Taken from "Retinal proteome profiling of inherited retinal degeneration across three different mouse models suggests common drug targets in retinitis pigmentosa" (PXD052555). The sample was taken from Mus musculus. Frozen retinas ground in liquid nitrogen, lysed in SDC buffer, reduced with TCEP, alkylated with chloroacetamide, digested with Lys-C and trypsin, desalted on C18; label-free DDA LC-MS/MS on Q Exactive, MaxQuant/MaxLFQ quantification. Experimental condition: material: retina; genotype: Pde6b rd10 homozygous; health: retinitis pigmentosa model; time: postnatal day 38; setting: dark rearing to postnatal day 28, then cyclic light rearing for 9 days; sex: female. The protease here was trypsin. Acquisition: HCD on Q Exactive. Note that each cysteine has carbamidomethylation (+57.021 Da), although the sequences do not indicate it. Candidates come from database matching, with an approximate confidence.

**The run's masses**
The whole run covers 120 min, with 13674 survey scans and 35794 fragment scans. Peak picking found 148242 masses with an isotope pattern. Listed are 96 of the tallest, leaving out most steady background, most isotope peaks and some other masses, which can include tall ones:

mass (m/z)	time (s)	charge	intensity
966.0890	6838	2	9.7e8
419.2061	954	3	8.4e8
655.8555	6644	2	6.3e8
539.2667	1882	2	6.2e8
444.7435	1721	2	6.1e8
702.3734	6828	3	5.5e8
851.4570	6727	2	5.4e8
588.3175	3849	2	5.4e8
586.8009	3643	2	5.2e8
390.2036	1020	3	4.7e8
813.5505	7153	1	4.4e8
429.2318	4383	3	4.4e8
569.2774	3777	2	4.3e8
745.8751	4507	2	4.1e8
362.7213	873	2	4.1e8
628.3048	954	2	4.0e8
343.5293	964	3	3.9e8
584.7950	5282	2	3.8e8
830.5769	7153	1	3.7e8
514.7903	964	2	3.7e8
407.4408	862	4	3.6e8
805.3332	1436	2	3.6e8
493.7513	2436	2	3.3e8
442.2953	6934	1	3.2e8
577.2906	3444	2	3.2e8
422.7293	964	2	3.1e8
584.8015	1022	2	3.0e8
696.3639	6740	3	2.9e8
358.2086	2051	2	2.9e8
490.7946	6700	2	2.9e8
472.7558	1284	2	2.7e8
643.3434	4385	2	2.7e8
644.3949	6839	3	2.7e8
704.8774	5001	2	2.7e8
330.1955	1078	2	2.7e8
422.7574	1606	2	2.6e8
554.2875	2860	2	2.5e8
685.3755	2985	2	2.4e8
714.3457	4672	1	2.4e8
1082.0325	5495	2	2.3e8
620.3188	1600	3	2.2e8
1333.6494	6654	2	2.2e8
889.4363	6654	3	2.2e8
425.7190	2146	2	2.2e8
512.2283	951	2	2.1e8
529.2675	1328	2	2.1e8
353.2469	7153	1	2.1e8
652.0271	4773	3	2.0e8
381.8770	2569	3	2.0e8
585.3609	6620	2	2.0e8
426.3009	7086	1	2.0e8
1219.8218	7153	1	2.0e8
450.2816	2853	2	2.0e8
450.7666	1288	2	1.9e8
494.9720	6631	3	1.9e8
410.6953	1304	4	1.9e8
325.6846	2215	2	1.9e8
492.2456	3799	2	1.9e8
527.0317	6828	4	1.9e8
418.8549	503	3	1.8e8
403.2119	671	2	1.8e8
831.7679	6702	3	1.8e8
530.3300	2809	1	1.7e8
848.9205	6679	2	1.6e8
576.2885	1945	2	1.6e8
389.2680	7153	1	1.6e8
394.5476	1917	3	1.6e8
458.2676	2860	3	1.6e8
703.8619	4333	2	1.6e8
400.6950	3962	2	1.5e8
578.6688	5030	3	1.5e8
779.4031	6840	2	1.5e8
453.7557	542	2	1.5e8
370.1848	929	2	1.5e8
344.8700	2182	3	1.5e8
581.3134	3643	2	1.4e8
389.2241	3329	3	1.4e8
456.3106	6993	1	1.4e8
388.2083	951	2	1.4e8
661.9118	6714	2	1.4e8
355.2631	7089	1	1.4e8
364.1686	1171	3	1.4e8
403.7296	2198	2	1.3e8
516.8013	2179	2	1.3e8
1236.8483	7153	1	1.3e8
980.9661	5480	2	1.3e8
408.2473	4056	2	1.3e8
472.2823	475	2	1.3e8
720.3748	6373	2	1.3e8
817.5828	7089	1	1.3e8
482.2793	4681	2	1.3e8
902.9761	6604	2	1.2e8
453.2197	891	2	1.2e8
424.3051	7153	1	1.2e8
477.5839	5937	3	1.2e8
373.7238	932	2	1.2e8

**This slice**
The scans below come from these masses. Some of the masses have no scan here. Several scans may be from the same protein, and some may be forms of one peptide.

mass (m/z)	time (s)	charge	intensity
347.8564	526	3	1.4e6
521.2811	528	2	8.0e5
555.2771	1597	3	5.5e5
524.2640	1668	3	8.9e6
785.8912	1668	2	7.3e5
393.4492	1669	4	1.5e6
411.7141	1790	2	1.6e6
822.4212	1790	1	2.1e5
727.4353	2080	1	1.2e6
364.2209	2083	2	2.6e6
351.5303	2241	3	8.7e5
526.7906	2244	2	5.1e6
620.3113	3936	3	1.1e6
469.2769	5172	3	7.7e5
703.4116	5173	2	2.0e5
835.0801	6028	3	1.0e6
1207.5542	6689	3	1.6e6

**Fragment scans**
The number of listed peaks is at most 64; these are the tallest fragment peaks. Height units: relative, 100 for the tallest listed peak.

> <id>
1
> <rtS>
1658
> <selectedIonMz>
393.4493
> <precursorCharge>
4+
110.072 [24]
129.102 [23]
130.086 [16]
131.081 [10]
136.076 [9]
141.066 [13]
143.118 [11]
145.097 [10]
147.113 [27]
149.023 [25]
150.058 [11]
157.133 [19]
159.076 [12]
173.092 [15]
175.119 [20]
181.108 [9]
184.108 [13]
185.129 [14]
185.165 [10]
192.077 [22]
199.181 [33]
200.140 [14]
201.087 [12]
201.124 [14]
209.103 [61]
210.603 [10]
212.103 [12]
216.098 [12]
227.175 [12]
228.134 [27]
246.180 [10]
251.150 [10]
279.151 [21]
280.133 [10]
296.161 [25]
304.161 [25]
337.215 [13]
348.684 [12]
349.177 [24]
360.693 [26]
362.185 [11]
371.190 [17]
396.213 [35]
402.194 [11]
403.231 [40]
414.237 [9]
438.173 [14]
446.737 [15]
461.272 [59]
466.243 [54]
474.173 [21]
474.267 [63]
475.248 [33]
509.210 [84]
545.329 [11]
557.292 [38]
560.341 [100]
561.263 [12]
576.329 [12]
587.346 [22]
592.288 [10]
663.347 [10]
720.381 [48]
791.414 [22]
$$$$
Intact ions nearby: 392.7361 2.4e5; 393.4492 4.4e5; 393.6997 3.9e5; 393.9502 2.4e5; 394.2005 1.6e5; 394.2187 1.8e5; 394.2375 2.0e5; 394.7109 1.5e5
Candidate: AHGQDLGTAGSCLRK (99%)
Source protein: Collagen alpha-1(IV) chain (Col4a1, P02463)
Peak labels: {"Imm-H": 110.072, "y1-H2O": 129.102, "y1-NH3": 130.086, "y1": 147.113, "a2": 181.108, "y3-NH3++": 200.140, "b2": 209.103, "internal-AGS": 216.098, "y6++": 360.693, "y7++": 396.213, "internal-HGQD": 438.173, "y8++": 446.737, "y9-H2O++": 466.243, "y9++": 475.248, "b5": 509.210, "y4": 576.329, "y6": 720.381, "y7": 791.414}

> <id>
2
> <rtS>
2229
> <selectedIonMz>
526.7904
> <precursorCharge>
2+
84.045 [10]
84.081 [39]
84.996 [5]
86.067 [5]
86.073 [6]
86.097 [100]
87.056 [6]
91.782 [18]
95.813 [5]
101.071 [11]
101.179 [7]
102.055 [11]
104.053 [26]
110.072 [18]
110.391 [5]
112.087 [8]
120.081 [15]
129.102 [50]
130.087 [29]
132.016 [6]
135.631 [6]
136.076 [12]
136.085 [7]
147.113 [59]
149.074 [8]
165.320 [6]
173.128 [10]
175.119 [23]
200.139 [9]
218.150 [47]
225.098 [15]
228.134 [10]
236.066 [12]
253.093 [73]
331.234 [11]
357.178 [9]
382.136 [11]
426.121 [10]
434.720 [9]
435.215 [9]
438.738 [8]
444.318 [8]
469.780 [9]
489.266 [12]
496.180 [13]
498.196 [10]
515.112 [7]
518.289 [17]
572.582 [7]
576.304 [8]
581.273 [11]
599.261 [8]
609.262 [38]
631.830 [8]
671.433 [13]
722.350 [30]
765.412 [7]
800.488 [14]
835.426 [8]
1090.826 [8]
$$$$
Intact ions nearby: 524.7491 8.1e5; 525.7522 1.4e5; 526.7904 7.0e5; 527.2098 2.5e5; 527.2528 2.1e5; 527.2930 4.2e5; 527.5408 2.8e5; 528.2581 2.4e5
Candidate: DHENIIIAK (99%)
Source protein: Protein disulfide-isomerase (P4hb, P09103)
Peak labels: {"Imm-E-H2O": 84.045, "Imm-K-NH3": 84.081, "Imm-L/I": 86.097, "Imm-N": 87.056, "Imm-E": 102.055, "Imm-H": 110.072, "y1-H2O": 129.102, "y1-NH3": 130.087, "y1": 147.113, "y2-H2O": 200.139, "y2": 218.150, "a2": 225.098, "internal-NI": 228.134, "b2": 253.093, "y3": 331.234, "internal-ENI": 357.178, "b3": 382.136, "y4": 444.318, "b4": 496.180, "b5": 609.262, "b6": 722.350, "y7": 800.488, "b7": 835.426}

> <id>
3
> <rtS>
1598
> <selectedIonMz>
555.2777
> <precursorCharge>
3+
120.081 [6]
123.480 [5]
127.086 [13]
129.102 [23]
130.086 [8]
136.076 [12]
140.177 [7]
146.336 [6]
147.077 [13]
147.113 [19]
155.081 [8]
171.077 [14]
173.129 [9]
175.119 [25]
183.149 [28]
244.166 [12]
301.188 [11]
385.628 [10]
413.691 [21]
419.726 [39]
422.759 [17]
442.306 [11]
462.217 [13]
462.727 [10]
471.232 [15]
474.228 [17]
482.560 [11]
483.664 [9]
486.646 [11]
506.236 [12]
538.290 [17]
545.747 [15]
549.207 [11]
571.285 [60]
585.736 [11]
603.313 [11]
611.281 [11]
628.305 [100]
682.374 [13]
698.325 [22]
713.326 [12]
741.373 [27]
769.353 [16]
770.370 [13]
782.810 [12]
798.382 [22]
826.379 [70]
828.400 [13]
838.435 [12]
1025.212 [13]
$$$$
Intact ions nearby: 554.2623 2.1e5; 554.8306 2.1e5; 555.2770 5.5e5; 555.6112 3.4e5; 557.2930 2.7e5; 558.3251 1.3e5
Candidate: GARGEP(ox)GGAGPIGPP(ox)GER (70%)
Source protein: Collagen alpha-1(II) chain (Col2a1, P28481), if the peptide is right
Peak labels: {"internal-GP-CO": 127.086, "internal-GP": 155.081, "internal-P(ox)G": 171.077, "y1": 175.119, "b10++": 413.691, "y8++": 419.726, "b11++": 462.217, "b5": 471.232, "y4": 474.228, "y5": 571.285, "y6-NH3": 611.281, "y6": 628.305, "b8": 698.325, "b9": 769.353, "a10": 798.382, "b10": 826.379, "y8": 838.435}

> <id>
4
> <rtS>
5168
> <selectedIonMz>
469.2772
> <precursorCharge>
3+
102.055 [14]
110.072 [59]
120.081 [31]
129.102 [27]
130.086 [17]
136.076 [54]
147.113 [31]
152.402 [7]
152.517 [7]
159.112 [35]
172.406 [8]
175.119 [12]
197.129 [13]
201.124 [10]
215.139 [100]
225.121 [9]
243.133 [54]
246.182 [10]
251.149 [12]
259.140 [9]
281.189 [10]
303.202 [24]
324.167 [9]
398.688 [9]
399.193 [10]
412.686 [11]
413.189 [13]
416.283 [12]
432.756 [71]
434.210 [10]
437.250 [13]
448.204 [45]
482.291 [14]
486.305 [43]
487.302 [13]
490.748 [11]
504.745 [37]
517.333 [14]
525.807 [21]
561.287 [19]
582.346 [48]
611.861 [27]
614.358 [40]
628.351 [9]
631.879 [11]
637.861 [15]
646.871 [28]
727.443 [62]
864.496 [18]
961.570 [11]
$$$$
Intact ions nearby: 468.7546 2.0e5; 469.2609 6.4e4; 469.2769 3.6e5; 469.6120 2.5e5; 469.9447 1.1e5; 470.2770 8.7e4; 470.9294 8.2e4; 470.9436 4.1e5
Candidate: LELSVHLQPITR (99%)
Source protein: U5 small nuclear ribonucleoprotein 200 kDa helicase (Snrnp200, Q6P4T2)
Peak labels: {"Imm-E": 102.055, "Imm-H": 110.072, "y1": 175.119, "internal-LS": 201.124, "a2": 215.139, "b2-H2O": 225.121, "b2": 243.133, "internal-HL": 251.149, "y2-NH3": 259.140, "internal-SVH": 324.167, "y7++": 432.756, "internal-LSVH": 437.250, "y8++": 482.291, "y4": 486.305, "y9++": 525.807, "y10++": 582.346, "y5": 614.358, "y11-H2O++": 637.861, "y11++": 646.871, "y6": 727.443, "y7": 864.496}

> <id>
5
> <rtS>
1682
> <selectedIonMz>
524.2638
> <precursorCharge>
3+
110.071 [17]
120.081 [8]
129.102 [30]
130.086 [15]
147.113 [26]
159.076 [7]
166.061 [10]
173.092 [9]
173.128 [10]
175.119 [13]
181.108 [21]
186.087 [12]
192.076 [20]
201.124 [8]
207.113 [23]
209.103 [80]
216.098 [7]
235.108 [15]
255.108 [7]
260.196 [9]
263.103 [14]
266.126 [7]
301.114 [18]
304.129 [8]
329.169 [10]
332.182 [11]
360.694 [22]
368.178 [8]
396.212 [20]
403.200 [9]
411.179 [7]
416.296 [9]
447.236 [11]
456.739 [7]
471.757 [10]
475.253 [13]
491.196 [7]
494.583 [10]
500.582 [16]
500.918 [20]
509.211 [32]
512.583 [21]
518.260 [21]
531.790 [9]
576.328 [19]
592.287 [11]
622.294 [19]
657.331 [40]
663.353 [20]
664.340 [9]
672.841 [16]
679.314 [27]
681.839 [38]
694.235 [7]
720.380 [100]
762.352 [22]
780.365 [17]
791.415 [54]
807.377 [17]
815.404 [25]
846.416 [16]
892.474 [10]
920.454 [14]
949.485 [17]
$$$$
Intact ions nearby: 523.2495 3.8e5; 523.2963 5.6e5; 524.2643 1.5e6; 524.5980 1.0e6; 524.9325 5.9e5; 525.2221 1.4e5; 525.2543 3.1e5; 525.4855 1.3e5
The same neutral mass as scan 1, at another charge and at about the same time. Shared peaks include scan 1's b5, y1, y4, y6, y6++, y7, y7++ and y9++.
Candidate: AHGQDLGTAGSCLRK (99%)
Source protein: Collagen alpha-1(IV) chain (Col4a1, P02463)
Peak labels: {"Imm-H": 110.071, "y1-H2O": 129.102, "y1-NH3": 130.086, "y1": 147.113, "internal-GT": 159.076, "internal-TA": 173.092, "a2": 181.108, "internal-GQ": 186.087, "b2": 209.103, "internal-AGS": 216.098, "b5++": 255.108, "b3": 266.126, "internal-GQD": 301.114, "y5++": 332.182, "y6++": 360.694, "y7++": 396.212, "y3": 416.296, "y9++": 475.253, "b5-H2O": 491.196, "y14+++": 500.582, "y14+++ M+1": 500.918, "b5": 509.211, "p-H2O+++": 518.260, "y10++": 531.790, "y4": 576.328, "b6": 622.294, "y5": 663.353, "y13-H2O++": 672.841, "b7": 679.314, "y13++": 681.839, "y6": 720.380, "b8-H2O": 762.352, "b8": 780.365, "y7": 791.415, "y8": 892.474, "y9": 949.485}

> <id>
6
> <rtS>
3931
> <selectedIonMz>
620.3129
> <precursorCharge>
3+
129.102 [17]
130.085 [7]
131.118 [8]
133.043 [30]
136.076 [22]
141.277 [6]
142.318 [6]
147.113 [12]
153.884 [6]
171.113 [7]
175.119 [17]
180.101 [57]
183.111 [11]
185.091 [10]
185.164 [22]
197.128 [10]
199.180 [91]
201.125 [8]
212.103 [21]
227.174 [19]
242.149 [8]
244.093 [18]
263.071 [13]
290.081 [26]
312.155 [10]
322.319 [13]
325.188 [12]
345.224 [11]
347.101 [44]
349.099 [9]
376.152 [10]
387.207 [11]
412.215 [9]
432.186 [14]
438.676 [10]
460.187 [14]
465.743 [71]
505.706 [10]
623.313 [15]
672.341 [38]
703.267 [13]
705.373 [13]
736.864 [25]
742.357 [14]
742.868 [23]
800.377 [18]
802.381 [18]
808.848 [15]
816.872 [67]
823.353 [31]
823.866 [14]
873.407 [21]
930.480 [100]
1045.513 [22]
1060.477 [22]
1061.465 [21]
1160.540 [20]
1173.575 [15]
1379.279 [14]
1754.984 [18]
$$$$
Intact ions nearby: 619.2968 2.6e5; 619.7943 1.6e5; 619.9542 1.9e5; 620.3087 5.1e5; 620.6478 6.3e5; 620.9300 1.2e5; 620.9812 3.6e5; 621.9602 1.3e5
Candidate: LLCEGLQDPQCRLEK (99%)
Source protein: Ribonuclease inhibitor (Rnh1, Q91VI7)
Peak labels: {"y1-H2O": 129.102, "y1-NH3": 130.085, "Imm-C(cam)": 133.043, "y1": 147.113, "internal-GL": 171.113, "a2": 199.180, "b2": 227.174, "internal-LQ": 242.149, "internal-QD": 244.093, "internal-CE": 290.081, "internal-CEG": 347.101, "b3": 387.207, "internal-LCEG": 460.187, "y7++": 465.743, "y11++": 672.341, "y5": 705.373, "y12++": 736.864, "y13++": 816.872, "y14++": 873.407, "y7": 930.480, "y8": 1045.513, "y9": 1173.575}

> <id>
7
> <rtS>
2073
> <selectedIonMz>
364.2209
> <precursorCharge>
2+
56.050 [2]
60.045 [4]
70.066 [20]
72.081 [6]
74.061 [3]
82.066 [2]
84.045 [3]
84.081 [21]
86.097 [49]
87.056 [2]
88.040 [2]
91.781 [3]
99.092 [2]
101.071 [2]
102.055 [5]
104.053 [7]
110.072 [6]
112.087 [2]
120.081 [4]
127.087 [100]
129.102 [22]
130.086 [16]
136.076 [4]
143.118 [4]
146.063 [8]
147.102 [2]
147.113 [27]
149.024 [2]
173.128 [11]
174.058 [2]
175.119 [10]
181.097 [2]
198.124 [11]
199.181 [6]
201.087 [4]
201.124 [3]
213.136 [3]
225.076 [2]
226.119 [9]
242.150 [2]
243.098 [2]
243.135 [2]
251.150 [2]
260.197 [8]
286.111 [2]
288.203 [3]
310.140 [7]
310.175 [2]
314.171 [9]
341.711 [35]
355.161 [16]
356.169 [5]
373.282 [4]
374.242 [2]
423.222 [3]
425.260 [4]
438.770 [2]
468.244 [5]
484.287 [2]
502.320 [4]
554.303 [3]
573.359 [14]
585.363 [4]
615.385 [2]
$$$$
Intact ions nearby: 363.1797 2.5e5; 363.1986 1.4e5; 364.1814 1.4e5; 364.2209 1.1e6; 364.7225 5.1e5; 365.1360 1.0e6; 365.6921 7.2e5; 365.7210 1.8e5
Candidate: PGAELLK (95%)
Source protein: Mitogen-activated protein kinase 14 (Mapk14, P47811)
Peak labels: {"Imm-P": 70.066, "Imm-E-H2O": 84.045, "Imm-K-NH3": 84.081, "Imm-L/I": 86.097, "Imm-E": 102.055, "a2": 127.087, "y1-H2O": 129.102, "y1-NH3": 130.086, "y1": 147.113, "a3": 198.124, "internal-AE": 201.087, "b3": 226.119, "internal-EL": 243.135, "y2": 260.197, "internal-AEL": 314.171, "b4": 355.161, "y3": 373.282, "b5": 468.244, "y4": 502.320, "y5": 573.359}

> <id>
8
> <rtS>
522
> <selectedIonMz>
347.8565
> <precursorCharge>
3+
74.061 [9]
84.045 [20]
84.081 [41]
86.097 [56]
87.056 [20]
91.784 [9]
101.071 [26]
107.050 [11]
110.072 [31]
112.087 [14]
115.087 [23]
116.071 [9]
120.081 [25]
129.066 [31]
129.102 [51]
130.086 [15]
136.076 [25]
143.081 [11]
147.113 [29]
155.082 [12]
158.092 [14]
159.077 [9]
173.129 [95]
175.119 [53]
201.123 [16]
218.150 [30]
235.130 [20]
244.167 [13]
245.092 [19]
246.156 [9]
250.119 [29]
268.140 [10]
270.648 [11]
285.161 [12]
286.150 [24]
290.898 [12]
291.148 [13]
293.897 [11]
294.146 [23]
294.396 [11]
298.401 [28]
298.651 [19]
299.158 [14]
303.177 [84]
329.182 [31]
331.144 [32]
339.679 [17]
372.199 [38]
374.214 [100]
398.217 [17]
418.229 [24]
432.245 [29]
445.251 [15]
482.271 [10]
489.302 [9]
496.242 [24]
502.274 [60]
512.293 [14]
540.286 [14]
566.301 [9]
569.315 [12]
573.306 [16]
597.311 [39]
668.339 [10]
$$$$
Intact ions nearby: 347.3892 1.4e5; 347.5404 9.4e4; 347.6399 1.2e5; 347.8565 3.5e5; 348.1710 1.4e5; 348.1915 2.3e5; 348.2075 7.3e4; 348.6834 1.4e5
Candidate: GRTGPAGAAGAR (99%)
Source protein: Collagen alpha-1(II) chain (Col2a1, P28481)
Peak labels: {"Imm-T": 74.061, "Imm-R-NH3": 112.087, "b3++": 158.092, "y1": 175.119, "b5++": 235.130, "y2": 246.156, "b6++": 270.648, "y3-NH3": 286.150, "b7++": 299.158, "y3": 303.177, "b4": 372.199, "y4": 374.214, "y5": 445.251, "y6": 502.274, "a6": 512.293, "b6": 540.286, "a7": 569.315, "y7": 573.306, "b7": 597.311}

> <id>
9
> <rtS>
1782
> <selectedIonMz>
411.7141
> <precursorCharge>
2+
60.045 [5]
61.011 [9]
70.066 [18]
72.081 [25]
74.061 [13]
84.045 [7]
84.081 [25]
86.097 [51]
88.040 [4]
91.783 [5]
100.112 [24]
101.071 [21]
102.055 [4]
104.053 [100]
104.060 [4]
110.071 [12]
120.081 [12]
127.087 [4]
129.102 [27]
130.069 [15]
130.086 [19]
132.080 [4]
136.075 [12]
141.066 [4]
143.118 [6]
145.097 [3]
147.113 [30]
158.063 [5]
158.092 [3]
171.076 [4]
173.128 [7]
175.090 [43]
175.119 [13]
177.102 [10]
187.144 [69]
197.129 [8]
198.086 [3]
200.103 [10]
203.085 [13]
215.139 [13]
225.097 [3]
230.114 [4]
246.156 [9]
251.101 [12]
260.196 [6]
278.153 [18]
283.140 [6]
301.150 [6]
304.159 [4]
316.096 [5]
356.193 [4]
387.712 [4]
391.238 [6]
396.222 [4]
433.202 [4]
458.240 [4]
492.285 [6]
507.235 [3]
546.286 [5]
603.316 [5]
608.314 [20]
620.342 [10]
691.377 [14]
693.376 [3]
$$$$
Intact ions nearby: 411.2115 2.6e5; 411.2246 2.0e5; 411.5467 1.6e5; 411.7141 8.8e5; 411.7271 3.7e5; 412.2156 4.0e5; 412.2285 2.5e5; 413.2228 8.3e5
Candidate: MAQTIMK (99%)
Source protein: V-type proton ATPase subunit D (Atp6v1d, P57746)
Peak labels: {"Imm-T": 74.061, "Imm-Q-NH3": 84.045, "Imm-K-NH3": 84.081, "Imm-L/I": 86.097, "Imm-Q": 101.071, "Imm-M": 104.053, "y1-H2O": 129.102, "y1-NH3": 130.086, "y1": 147.113, "a2": 175.090, "b2": 203.085, "y2": 278.153, "internal-AQT-H2O": 283.140, "internal-AQT": 301.150, "y3": 391.238, "y4": 492.285, "y5-NH3": 603.316, "y5": 620.342, "y6": 691.377}

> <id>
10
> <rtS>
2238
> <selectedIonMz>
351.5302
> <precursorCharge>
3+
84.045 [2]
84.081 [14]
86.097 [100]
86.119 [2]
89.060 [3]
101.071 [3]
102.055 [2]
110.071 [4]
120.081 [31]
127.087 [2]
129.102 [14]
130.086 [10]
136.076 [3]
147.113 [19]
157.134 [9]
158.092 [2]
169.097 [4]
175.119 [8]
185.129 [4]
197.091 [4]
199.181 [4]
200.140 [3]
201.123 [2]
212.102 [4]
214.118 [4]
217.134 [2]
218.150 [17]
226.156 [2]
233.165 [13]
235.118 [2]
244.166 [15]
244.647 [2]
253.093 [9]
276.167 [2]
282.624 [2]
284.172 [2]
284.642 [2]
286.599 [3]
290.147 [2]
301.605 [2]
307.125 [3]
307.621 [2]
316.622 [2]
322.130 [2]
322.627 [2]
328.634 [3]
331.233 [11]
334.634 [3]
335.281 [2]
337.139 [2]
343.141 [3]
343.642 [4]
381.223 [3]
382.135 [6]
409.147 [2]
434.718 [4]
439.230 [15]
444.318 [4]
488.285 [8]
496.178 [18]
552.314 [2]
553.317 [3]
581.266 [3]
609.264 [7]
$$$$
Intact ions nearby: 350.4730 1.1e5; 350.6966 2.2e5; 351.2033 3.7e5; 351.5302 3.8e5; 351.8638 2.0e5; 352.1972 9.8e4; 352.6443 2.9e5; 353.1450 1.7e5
The same neutral mass as scan 2, in a different charge state and at about the same time. The peaks in common include scan 2's b2, b3, b4, b5, y1, y2, y3 and y4.
Candidate: DHENIIIAK (99%)
Source protein: Protein disulfide-isomerase (P4hb, P09103)
Peak labels: {"Imm-E-H2O": 84.045, "Imm-K-NH3": 84.081, "Imm-L/I": 86.097, "Imm-E": 102.055, "Imm-H": 110.071, "y1-H2O": 129.102, "y1-NH3": 130.086, "y1": 147.113, "internal-IA-CO": 157.134, "internal-IA": 185.129, "y2-H2O": 200.140, "y2-NH3": 201.123, "y2": 218.150, "b2": 253.093, "y3": 331.233, "b3": 382.135, "y4": 444.318, "b4": 496.178, "a5": 581.266, "b5": 609.264}

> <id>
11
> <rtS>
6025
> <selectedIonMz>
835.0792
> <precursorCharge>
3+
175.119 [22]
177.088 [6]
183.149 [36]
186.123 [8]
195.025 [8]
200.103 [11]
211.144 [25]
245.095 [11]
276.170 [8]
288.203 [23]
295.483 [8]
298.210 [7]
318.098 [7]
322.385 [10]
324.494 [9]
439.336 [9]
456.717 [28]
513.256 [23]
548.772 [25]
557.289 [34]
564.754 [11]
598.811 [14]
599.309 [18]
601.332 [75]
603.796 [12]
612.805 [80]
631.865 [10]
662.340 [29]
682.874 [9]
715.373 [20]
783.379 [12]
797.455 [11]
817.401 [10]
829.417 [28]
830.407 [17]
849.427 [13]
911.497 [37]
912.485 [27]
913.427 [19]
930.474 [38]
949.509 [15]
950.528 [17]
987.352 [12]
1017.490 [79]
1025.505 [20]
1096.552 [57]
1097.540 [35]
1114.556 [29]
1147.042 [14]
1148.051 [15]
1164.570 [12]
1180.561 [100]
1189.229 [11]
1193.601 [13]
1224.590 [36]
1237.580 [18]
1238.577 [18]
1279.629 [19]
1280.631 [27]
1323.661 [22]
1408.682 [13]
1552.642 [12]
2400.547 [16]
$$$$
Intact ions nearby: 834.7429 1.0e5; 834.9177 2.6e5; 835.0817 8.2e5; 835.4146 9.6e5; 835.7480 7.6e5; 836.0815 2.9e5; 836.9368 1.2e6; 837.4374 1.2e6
Candidate: PLSNAYHELAQVYSTNNPSELR (99%)
Source protein: COP9 signalosome complex subunit 3 (Cops3, O88543)
Peak labels: {"y1": 175.119, "a2": 183.149, "internal-AQ": 200.103, "b2": 211.144, "y2": 288.203, "b8++": 456.717, "b9++": 513.256, "b10++": 548.772, "y5": 601.332, "b11-H2O++": 603.796, "b11++": 612.805, "b12++": 662.340, "y6": 715.373, "b7": 783.379, "y7": 829.417, "y9": 1017.490, "b9": 1025.505, "b10": 1096.552, "y20++": 1147.042, "y10": 1180.561, "b11": 1224.590, "y11": 1279.629, "y11 M+1": 1280.631, "b12": 1323.661}

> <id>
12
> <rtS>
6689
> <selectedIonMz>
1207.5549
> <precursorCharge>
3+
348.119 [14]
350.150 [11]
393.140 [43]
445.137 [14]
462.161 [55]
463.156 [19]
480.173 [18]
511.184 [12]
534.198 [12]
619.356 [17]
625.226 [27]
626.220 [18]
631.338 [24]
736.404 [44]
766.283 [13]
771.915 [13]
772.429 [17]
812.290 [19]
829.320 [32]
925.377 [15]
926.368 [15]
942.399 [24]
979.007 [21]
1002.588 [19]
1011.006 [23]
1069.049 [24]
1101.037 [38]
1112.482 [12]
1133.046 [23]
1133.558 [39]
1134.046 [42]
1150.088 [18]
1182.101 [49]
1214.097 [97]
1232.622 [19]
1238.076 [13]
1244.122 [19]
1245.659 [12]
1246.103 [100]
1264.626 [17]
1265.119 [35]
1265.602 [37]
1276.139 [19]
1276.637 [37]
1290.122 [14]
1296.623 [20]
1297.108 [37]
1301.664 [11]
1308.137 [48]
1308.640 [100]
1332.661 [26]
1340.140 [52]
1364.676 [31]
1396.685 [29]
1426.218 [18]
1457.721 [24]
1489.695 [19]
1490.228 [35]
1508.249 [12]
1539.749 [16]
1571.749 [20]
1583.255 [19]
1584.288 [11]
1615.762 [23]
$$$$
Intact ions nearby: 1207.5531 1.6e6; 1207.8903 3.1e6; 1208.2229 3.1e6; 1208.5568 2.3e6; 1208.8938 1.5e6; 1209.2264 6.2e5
Candidate: NDYSYWLSTPEPM(ox)PM(ox)SM(ox)APISGDNIRPFISR (15%); or NDYSYWLSTPEPM(ox)P(ox)M(ox)SMAPISGDNIRPFISR (5%); or NDYSYWLSTPEP(ox)MPM(ox)SM(ox)APISGDNIRPFISR (5%); or NDYSYWLSTPEPM(ox)P(ox)MSM(ox)APISGDNIRPFISR (5%)
Source protein: Collagen alpha-1(IV) chain (Col4a1, P02463), if the peptide is right
Peak labels under the best match: {"b3": 393.140, "b4-H2O": 462.161, "b4": 480.173, "y5": 619.356, "b5-H2O": 625.226, "b5-NH3": 626.220, "y11++": 631.338, "y13++": 736.404, "y14++": 771.915, "b6-NH3": 812.290, "b6": 829.320, "b7-NH3": 925.377, "b7": 942.399, "y18-CH4SO++": 979.007, "y8": 1002.588, "y18++": 1011.006, "b9-H2O": 1112.482, "y20++": 1133.046, "y22-CH4SO++": 1214.097, "y22++": 1246.103, "y23-CH4SO++": 1264.626, "y23-CH4SO++ M+1": 1265.119, "y23++": 1296.623, "y24-CH4SO++": 1308.137, "y24-CH4SO++ M+1": 1308.640, "y24++": 1340.140, "y25-CH4SO++": 1364.676, "y25++": 1396.685, "y26-CH4SO++": 1457.721, "y26++": 1489.695}

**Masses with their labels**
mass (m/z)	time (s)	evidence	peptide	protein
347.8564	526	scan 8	GRTGPAGAAGAR	Col2a1
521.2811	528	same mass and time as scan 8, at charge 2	GRTGPAGAAGAR	Col2a1
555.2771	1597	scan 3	GARGEP(ox)GGAGPIGPP(ox)GER (uncertain)	Col2a1, if the peptide is right
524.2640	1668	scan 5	AHGQDLGTAGSCLRK	Col4a1
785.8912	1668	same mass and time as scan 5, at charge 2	AHGQDLGTAGSCLRK	Col4a1
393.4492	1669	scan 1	AHGQDLGTAGSCLRK	Col4a1
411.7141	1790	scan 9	MAQTIMK	Atp6v1d
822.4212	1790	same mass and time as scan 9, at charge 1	MAQTIMK	Atp6v1d
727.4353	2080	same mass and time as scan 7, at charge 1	PGAELLK	Mapk14
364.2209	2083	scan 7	PGAELLK	Mapk14
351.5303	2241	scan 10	DHENIIIAK	P4hb
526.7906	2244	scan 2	DHENIIIAK	P4hb
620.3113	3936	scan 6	LLCEGLQDPQCRLEK	Rnh1
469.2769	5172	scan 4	LELSVHLQPITR	Snrnp200
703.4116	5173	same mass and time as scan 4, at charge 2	LELSVHLQPITR	Snrnp200
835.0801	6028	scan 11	PLSNAYHELAQVYSTNNPSELR	Cops3
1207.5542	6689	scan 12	NDYSYWLSTPEPM(ox)PM(ox)SM(ox)APISGDNIRPFISR (only a guess)	Col4a1, if the peptide is right